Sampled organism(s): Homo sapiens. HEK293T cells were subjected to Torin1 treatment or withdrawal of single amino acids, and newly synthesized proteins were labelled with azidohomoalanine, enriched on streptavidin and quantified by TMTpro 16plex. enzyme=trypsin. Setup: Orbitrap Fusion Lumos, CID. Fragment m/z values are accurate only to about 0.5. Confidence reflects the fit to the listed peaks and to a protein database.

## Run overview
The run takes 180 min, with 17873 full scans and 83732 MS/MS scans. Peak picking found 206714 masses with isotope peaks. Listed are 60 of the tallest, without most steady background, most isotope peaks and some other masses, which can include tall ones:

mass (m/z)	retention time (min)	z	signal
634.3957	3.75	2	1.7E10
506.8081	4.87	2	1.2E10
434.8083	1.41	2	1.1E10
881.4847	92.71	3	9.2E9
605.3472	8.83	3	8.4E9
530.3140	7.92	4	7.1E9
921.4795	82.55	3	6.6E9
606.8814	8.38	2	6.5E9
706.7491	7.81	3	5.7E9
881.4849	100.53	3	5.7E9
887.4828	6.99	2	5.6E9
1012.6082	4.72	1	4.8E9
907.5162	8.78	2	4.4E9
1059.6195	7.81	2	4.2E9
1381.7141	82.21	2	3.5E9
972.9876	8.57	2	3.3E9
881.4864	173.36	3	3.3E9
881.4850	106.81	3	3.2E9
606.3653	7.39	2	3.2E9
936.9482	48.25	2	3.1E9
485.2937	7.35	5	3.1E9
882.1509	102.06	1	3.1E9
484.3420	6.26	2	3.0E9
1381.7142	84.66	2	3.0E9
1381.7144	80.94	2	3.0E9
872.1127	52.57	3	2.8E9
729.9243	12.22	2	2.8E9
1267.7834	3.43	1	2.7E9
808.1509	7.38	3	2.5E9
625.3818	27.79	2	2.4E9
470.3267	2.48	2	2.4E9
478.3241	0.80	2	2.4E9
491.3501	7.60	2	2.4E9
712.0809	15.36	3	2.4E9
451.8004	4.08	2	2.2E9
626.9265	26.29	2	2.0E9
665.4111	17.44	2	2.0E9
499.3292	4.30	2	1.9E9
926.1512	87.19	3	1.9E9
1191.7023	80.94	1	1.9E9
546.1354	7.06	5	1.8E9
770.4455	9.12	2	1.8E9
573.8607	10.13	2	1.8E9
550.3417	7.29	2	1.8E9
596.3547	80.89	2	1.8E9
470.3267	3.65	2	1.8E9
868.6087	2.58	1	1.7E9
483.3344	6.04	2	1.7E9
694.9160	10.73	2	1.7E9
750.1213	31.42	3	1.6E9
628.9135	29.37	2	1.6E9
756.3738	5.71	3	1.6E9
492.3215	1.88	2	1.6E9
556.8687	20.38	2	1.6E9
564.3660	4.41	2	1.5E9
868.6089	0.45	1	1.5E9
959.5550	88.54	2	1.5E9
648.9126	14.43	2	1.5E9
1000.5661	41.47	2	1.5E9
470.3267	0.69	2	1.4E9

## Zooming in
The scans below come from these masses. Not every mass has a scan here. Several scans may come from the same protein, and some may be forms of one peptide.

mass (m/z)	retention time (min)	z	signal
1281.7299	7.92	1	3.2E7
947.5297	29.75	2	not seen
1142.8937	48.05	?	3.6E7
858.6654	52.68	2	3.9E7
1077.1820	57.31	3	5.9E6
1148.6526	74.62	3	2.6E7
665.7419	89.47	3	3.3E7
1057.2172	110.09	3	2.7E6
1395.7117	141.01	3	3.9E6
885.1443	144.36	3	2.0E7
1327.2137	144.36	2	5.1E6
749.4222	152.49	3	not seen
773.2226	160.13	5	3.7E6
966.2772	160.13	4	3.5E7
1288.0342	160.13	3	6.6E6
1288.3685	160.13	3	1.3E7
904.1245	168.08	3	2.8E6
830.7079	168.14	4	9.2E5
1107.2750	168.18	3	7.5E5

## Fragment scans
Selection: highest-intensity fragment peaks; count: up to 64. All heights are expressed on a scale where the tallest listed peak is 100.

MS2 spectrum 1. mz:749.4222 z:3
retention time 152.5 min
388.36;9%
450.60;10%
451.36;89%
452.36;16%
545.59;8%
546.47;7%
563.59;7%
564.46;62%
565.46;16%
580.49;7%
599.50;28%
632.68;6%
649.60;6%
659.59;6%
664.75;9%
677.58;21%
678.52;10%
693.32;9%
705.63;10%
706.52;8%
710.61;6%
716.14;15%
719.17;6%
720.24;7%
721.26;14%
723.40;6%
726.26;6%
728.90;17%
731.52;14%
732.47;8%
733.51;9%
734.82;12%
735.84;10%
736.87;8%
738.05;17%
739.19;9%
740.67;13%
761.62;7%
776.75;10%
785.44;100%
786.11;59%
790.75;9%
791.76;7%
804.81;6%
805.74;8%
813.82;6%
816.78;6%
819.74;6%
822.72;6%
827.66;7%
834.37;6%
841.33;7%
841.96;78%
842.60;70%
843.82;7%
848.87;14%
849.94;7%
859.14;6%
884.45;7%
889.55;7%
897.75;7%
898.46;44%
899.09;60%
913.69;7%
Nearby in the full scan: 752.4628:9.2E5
Fragment matches: 451.36 (y1), 564.46 (y2), 677.58 (y3), 790.75 (y4), 599.50 (b8^2), 664.75 (b9^2), 728.90 (b10^2), 785.44 (b11^2), 841.96 (b12^2), 898.46 (b13^2 or y13^2), 565.46 (y2 iso1), 678.52 (y3 iso1)
Peptide: (tmtpro)-FMQDASNVMQLLLK(tmtpro), 0.99

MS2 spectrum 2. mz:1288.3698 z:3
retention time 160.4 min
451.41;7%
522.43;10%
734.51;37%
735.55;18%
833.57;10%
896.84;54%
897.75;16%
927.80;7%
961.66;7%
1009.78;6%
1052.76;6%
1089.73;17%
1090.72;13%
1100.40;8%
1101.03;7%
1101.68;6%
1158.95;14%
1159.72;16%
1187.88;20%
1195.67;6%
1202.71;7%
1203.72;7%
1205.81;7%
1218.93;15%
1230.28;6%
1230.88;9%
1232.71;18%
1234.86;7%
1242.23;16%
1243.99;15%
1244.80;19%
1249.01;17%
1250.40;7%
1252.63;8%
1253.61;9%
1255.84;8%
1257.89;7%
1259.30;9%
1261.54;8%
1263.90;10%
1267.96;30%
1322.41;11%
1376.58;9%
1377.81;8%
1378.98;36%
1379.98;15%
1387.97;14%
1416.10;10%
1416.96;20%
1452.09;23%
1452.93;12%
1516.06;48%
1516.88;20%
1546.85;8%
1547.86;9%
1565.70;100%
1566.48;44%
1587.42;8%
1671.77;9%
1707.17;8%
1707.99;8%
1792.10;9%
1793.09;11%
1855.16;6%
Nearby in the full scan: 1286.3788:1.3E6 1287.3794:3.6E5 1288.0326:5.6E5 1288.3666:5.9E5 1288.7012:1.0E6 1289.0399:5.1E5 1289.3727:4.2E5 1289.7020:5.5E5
Fragment matches: 451.41 (y1), 522.43 (y2), 734.51 (y4), 833.57 (y5), 961.66 (y6), 1089.73 (y8), 1202.71 (y9), 1376.58 (y11), 1546.85 (y13), 1855.16 (b14), 1009.78 (b15^2), 1158.95 (b18^2), 1187.88 (b19^2), 1243.99 (b20^2), 1387.97 (b23^2), 1416.10 (b24^2), 1452.09 (b25^2), 1516.06 (b26^2), 1565.70 (b27^2), 1671.77 (b29^2), 1707.17 (b30^2), 1322.41 (b22-H2O^2), 1378.98 (b23-H2O^2), 735.55 (y4 iso1), 1090.72 (y8 iso1), 1547.86 (y13 iso1)
Peptide: (tmtpro)-ASLDRPFTN(deam)LESAFYSIVGLSSLGAQVPDAK(tmtpro), 0.70; else (tmtpro)-ASLDR(cit)PFTNLESAFYSIVGLSSLGAQVPDAK(tmtpro), 0.15

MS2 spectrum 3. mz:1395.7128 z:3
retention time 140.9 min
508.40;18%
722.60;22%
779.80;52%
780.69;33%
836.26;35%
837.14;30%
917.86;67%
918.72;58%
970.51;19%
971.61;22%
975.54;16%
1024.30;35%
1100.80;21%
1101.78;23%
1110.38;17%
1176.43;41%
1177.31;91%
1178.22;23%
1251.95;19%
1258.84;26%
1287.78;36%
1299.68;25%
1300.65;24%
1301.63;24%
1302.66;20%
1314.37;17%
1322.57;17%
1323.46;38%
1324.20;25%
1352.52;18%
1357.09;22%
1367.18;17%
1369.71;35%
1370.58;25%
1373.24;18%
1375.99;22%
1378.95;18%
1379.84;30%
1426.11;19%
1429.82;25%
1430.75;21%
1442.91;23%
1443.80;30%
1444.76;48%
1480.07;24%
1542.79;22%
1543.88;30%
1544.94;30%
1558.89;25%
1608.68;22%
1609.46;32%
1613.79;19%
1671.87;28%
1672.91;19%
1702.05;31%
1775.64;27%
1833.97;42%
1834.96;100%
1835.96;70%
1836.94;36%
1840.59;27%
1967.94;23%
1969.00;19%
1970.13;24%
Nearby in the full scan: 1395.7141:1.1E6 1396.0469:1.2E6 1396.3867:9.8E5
Fragment matches: 508.40 (y2), 970.51 (y5), 1299.68 (y8), 1176.43 (y19^2), 1314.37 (y21^2), 722.60 (b7^2), 1558.89 (b8), 779.80 (b8^2), 1671.87 (b9), 836.26 (b9^2), 1834.96 (b10), 917.86 (b10^2), 1024.30 (b12^2), 1110.38 (b14^2), 1251.95 (b17^2), 1322.57 (b19^2), 1543.88 (b23^2), 1608.68 (b24^2), 1443.80 (b7 or b21^2), 1300.65 (y8 iso1), 1672.91 (b9 iso1), 1835.96 (b10 iso1)
Peptide: (tmtpro)-K(tmtpro)SDLFQ(deam)DDLYPDTAGPEAALEAEEWFEGK(tmtpro), 0.65

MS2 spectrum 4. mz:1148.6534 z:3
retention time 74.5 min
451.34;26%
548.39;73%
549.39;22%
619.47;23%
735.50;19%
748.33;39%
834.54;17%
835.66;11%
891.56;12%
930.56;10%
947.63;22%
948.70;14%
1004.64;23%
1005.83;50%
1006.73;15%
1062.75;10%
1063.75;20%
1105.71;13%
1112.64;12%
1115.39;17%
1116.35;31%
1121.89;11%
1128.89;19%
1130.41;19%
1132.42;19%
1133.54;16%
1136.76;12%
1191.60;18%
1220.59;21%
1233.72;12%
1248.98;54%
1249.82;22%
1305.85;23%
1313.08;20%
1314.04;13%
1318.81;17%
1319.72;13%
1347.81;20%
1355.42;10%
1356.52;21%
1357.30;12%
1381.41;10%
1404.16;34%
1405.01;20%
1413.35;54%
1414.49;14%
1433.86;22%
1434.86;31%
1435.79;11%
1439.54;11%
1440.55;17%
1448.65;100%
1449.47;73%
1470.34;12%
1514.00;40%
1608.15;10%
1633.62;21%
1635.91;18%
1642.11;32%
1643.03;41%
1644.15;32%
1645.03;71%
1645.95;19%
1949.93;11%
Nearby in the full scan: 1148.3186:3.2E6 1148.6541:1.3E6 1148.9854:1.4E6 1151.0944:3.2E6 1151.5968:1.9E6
Fragment matches: 451.34 (y1), 548.39 (y2), 619.47 (y3), 947.63 (y6), 1062.75 (y7), 748.33 (y8^2), 1005.83 (y13^2), 1112.64 (y15^2), 1305.85 (y19^2), 1355.42 (y20^2), 1470.34 (y22^2), 1514.00 (y23^2), 735.50 (b4), 834.54 (b5), 891.56 (b6), 1004.64 (b7), 1105.71 (b8), 1434.86 (b11), 1949.93 (b16), 1191.60 (b17^2), 1248.98 (b18^2), 1313.08 (b19^2), 1413.35 (b21^2), 1448.65 (b22^2), 930.56 (y6-NH3), 1347.81 (b20-H2O^2), 1220.59 (y17^2 or b9), 549.39 (y2 iso1), 835.66 (b5 iso1), 948.70 (y6 iso1), 1435.79 (b11 iso1)
Peptide: (tmtpro)-ISTEVGITN(deam)VDLSTVDK(tmtpro)DQSIAPK(tmtpro), 0.90

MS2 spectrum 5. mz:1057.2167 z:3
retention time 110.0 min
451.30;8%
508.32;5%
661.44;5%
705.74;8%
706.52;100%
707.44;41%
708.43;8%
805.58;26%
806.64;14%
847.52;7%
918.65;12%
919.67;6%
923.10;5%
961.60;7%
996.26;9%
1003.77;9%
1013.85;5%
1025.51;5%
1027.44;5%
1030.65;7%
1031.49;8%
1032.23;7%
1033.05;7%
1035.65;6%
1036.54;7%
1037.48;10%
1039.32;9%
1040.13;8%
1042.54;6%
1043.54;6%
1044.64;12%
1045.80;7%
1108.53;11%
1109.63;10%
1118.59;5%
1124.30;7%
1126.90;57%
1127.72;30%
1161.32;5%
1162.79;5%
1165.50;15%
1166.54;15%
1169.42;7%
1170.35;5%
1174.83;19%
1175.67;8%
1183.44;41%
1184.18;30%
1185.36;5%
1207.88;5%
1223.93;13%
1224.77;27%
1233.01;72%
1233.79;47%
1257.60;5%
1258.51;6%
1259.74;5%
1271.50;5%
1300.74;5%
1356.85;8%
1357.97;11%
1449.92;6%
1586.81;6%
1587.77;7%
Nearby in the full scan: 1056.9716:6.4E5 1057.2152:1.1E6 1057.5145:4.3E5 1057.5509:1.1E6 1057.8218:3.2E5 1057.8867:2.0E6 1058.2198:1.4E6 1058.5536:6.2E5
Fragment matches: 451.30 (y1), 508.32 (y2), 706.52 (y4), 805.58 (y5), 918.65 (y6), 1031.49 (y17^2), 661.44 (b4), 847.52 (b5), 961.60 (b6), 1108.53 (b7), 1165.50 (b8), 1586.81 (b13), 996.26 (b16^2), 1126.90 (b18^2), 1183.44 (b19^2), 1233.01 (b20^2), 1223.93 (b20-H2O^2), 707.44 (y4 iso1), 806.64 (y5 iso1), 919.67 (y6 iso1), 1587.77 (b13 iso1)
Peptide: (tmtpro)-GQGNWNM(ox)GPPGGLQEFNFIVPTGK(tmtpro), 0.90

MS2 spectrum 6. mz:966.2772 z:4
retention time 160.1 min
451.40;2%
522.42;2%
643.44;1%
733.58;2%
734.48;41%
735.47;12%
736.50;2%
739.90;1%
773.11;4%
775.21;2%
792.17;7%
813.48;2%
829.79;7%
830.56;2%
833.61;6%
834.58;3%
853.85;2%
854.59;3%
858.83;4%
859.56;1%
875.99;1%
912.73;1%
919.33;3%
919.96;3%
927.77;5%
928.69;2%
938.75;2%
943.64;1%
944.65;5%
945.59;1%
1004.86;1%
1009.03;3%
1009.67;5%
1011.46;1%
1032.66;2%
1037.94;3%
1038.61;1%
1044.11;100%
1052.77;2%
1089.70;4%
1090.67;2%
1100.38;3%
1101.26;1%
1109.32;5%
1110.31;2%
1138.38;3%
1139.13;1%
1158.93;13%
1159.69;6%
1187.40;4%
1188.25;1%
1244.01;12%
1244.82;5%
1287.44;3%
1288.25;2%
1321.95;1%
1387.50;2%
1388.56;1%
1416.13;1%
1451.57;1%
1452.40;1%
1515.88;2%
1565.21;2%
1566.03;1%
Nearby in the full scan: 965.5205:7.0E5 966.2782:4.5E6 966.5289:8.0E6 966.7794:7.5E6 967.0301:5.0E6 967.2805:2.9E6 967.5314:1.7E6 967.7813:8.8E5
Fragment matches: 451.40 (y1), 522.42 (y2), 734.48 (y4), 833.61 (y5), 1032.66 (y7), 1089.70 (y8), 775.21 (b11^2), 1009.03 (b15^2), 1052.77 (b16^2), 1109.32 (b17^2), 1158.93 (b18^2), 1187.40 (b19^2), 1244.01 (b20^2), 1287.44 (b21^2), 1565.21 (b27^2), 1100.38 (b17-H2O^2), 735.47 (y4 iso1), 834.58 (y5 iso1), 1090.67 (y8 iso1)
Peptide: (tmtpro)-ASLDRPFTNLESAFYSIVGLSSLGAQVPDAK(tmtpro), 0.99

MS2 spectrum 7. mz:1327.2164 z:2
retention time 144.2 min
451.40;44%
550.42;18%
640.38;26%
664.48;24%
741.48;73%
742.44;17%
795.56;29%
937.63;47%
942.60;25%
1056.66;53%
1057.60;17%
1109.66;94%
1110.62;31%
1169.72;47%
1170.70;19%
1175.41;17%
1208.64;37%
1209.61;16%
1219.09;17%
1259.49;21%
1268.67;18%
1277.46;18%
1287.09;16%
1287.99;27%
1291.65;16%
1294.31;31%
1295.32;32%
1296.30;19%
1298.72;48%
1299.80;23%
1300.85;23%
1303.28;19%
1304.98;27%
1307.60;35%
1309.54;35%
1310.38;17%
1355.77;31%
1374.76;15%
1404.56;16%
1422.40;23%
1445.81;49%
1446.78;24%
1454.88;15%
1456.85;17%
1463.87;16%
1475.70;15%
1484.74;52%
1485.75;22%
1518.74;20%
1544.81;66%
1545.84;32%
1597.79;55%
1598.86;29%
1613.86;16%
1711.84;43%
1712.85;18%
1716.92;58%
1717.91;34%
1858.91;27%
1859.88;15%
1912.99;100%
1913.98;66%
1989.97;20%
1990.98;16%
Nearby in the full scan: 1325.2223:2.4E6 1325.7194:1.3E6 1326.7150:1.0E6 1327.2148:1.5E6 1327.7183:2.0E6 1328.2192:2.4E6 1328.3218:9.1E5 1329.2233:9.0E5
Fragment matches: 451.40 (y1), 550.42 (y2), 664.48 (y3), 795.56 (y4), 942.60 (y5), 1056.66 (y6), 1169.72 (y7), 1298.72 (y8), 1445.81 (y9), 1544.81 (y10), 1716.92 (y12), 1912.99 (y14), 640.38 (b3), 741.48 (b4), 937.63 (b6), 1109.66 (b8), 1208.64 (b9), 1355.77 (b10), 1484.74 (b11), 1597.79 (b12), 1711.84 (b13), 1858.91 (b14), 1989.97 (b15), 742.44 (b4 iso1), 1057.60 (y6 iso1), 1110.62 (b8 iso1), 1170.70 (y7 iso1), 1209.61 (b9 iso1), 1299.80 (y8 iso1), 1446.78 (y9 iso1), 1485.75 (b11 iso1), 1545.84 (y10 iso1), 1598.86 (b12 iso1), 1712.85 (b13 iso1), 1717.91 (y12 iso1), 1859.88 (b14 iso1), 1913.98 (y14 iso1), 1990.98 (b15 iso1)
Peptide: (tmtpro)-TSFTPVGDVFELNFMNVK(tmtpro), 0.99

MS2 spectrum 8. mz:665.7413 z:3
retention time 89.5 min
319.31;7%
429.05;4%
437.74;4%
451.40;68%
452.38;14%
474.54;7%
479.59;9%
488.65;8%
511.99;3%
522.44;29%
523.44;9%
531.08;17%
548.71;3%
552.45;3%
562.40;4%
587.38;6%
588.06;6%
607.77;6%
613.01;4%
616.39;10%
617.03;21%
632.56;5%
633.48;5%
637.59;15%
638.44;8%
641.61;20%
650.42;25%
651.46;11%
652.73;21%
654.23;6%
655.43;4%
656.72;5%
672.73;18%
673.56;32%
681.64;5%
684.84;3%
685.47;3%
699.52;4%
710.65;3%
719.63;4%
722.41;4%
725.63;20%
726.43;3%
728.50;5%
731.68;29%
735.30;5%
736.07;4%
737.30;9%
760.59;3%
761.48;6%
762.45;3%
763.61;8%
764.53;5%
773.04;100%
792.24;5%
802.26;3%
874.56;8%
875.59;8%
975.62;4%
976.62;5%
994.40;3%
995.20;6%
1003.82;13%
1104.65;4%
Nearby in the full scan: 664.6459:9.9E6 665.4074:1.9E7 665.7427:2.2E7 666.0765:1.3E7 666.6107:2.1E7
Fragment matches: 451.40 (y1), 522.44 (y2), 650.42 (y3), 761.48 (b4), 975.62 (b6), 488.65 (b6^2), 616.39 (b8^2), 737.30 (b10^2), 479.59 (b6-H2O^2), 452.38 (y1 iso1), 523.44 (y2 iso1), 651.46 (y3 iso1), 762.45 (b4 iso1)
Peptide: (tmtpro)-IIETLTQQLQAK(tmtpro) via the M+1 peak, 0.90; else (tmtpro)-MTLLHFIALTVK(tmtpro), 0.05

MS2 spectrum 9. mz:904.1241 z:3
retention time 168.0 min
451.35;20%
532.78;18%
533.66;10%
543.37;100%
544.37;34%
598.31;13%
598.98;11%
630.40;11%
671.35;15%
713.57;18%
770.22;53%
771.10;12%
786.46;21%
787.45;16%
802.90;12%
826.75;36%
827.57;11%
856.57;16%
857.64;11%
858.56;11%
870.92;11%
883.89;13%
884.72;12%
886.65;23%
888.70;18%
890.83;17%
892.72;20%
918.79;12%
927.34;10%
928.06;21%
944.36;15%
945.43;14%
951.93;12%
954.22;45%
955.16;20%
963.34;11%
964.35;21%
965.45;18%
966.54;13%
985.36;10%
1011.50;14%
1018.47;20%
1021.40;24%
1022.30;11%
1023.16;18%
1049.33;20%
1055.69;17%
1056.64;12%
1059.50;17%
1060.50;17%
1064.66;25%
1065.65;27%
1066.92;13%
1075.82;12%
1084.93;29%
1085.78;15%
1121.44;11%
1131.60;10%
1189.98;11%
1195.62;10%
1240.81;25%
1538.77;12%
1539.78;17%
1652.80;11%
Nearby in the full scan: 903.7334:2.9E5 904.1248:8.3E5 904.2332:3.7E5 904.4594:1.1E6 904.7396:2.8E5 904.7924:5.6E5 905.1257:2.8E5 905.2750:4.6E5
Fragment matches: 543.37 (y5), 671.35 (y6), 786.46 (y7), 944.36 (y9), 1059.50 (y10), 1064.66 (b7), 1195.62 (b8), 1538.77 (b11), 770.22 (b11^2), 826.75 (b12^2), 883.89 (b13^2), 963.34 (b15^2), 1084.93 (b17^2), 1189.98 (b19^2), 954.22 (b15-H2O^2), 544.37 (y5 iso1)
Peptide: (tmtpro)-LAFAEEVMDDILDSADQPLTGR, 0.90

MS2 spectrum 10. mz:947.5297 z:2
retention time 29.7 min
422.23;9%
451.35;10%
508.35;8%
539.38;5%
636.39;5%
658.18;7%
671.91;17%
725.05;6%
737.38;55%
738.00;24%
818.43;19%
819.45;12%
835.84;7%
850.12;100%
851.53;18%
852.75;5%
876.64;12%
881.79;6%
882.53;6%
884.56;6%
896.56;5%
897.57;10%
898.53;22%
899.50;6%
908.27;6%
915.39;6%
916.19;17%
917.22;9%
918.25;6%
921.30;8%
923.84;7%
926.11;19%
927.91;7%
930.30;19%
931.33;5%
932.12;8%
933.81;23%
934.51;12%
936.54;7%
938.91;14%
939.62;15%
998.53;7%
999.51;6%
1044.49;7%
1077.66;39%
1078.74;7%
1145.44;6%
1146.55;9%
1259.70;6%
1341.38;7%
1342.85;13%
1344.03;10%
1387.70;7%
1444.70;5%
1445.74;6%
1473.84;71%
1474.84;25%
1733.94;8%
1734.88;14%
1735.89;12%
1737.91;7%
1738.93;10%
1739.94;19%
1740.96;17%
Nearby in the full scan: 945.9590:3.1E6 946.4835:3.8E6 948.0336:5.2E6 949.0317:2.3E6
Fragment matches: 451.35 (y1), 508.35 (y2), 636.39 (y3), 896.56 (y5), 998.53 (b6), 1145.44 (b7), 882.53 (b5-NH3)
Peptide: (tmtpro)-EYTSNVFLQGK(tmtpro), 0.90

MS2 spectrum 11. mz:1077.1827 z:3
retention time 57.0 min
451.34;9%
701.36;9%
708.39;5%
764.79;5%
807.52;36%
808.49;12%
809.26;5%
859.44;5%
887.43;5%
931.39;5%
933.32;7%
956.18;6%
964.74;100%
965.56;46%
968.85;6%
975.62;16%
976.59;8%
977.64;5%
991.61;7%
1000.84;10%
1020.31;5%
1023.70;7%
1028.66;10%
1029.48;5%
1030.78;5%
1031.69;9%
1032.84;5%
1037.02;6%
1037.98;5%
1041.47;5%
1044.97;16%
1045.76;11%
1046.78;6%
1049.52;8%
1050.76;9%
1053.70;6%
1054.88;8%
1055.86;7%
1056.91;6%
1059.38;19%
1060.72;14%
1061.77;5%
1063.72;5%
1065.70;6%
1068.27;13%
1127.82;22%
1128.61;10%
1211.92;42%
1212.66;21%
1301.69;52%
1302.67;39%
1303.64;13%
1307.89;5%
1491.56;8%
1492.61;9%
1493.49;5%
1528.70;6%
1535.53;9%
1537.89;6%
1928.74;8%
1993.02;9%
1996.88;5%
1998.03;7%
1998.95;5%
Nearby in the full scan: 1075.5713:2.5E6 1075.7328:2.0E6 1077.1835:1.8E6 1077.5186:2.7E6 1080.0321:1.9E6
Fragment matches: 701.36 (y5), 887.43 (y6), 1491.56 (y12), 964.74 (y17^2), 1028.66 (y19^2), 1127.82 (y21^2), 1211.92 (y23^2), 708.39 (b4), 807.52 (b5), 1301.69 (b11), 1212.66 (b10-H2O), 975.62 (b7 or b18^2), 808.49 (b5 iso1), 1302.67 (b11 iso1), 1492.61 (y12 iso1)
Peptide: (tmtpro)-M(ox)GQAVPAPTGAPPGGQPDYSAAWAEYYR via the M+1 peak, 0.85

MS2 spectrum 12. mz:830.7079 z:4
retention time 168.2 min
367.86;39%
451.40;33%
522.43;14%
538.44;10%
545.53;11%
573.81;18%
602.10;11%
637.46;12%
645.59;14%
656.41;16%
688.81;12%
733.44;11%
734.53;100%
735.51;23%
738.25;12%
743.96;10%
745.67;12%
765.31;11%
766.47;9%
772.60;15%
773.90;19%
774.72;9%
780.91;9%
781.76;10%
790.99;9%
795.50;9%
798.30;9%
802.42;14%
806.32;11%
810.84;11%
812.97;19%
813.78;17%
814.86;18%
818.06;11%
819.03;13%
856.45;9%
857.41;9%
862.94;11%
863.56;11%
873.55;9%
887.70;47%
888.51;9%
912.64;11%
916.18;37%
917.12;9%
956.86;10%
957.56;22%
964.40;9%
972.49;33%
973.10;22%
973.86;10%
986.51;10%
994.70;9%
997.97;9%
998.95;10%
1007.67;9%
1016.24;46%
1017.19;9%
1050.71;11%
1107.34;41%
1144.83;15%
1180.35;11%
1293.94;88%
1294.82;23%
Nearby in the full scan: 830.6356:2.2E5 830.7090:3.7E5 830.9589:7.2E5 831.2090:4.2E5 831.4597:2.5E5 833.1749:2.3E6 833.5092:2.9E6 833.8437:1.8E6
Against scan 6, this peptide measures about 542.28 Da lighter. Shared peaks include scan 6's y1, y2 and y4. Shifted by that mass, divided by the ion's charge: that scan's b18^2 to 887.70 (b13^2 here), b19^2 to 916.18 (b14^2 here), b20^2 to 972.49 (b15^2 here), b21^2 to 1016.24 (b16^2 here), b27^2 to 1293.94 (b22^2 here).
Fragment matches: 451.40 (y1), 522.43 (y2), 637.46 (y3), 734.53 (y4), 367.86 (y4^2), 545.53 (y8^2), 602.10 (y9^2), 645.59 (y10^2), 745.67 (y12^2), 773.90 (y13^2), 887.70 (b13^2), 916.18 (b14^2), 972.49 (b15^2), 1016.24 (b16^2), 1144.83 (b19^2), 1180.35 (b20^2), 1293.94 (b22^2), 1107.34 (b18-H2O^2), 735.51 (y4 iso1)
Peptide: (tmtpro)-PFTNLESAFYSIVGLSSLGAQVPDAK(tmtpro), 0.90

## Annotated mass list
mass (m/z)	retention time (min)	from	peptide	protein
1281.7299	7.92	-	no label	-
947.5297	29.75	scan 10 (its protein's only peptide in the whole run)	(tmtpro)-EYTSNVFLQGK(tmtpro)	MGME1 (rests on one peptide)
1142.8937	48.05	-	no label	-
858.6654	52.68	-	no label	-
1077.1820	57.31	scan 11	(tmtpro)-M(ox)GQAVPAPTGAPPGGQPDYSAAWAEYYR via the M+1 peak	FUBP1
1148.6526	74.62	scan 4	(tmtpro)-ISTEVGITN(deam)VDLSTVDK(tmtpro)DQSIAPK(tmtpro)	RPN2
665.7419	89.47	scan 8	(tmtpro)-IIETLTQQLQAK(tmtpro) via the M+1 peak	PFDN2
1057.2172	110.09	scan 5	(tmtpro)-GQGNWNM(ox)GPPGGLQEFNFIVPTGK(tmtpro)	FUBP1
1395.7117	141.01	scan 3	(tmtpro)-K(tmtpro)SDLFQ(deam)DDLYPDTAGPEAALEAEEWFEGK(tmtpro) (uncertain)	CORO1C, if the peptide is right
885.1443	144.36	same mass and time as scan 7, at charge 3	(tmtpro)-TSFTPVGDVFELNFMNVK(tmtpro)	RPN2
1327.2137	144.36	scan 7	(tmtpro)-TSFTPVGDVFELNFMNVK(tmtpro)	RPN2
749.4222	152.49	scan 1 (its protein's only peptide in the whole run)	(tmtpro)-FMQDASNVMQLLLK(tmtpro)	RANBP6 (rests on one peptide)
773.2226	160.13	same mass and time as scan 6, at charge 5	(tmtpro)-ASLDRPFTNLESAFYSIVGLSSLGAQVPDAK(tmtpro)	RPN2
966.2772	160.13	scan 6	(tmtpro)-ASLDRPFTNLESAFYSIVGLSSLGAQVPDAK(tmtpro)	RPN2
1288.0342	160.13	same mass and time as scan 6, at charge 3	(tmtpro)-ASLDRPFTNLESAFYSIVGLSSLGAQVPDAK(tmtpro)	RPN2
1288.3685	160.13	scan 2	(tmtpro)-ASLDRPFTN(deam)LESAFYSIVGLSSLGAQVPDAK(tmtpro) (site uncertain)	RPN2
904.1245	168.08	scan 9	(tmtpro)-LAFAEEVMDDILDSADQPLTGR	POLRMT
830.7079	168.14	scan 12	(tmtpro)-PFTNLESAFYSIVGLSSLGAQVPDAK(tmtpro)	RPN2
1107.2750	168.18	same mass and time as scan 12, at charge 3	(tmtpro)-PFTNLESAFYSIVGLSSLGAQVPDAK(tmtpro)	RPN2

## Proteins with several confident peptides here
- Scans 2, 4, 6, 7 and 12: 4 peptides of Dolichyl-diphosphooligosaccharide--protein glycosyltransferase subunit 2 (RPN2, P04844). These scans cover residues 39-69, 323-340 and 369-392 of its 631 residues.
- Scans 5 and 11: 2 peptides of Far upstream element-binding protein 1 (FUBP1, Q96AE4). These scans cover residues 364-387 and 593-620 of its 644 residues.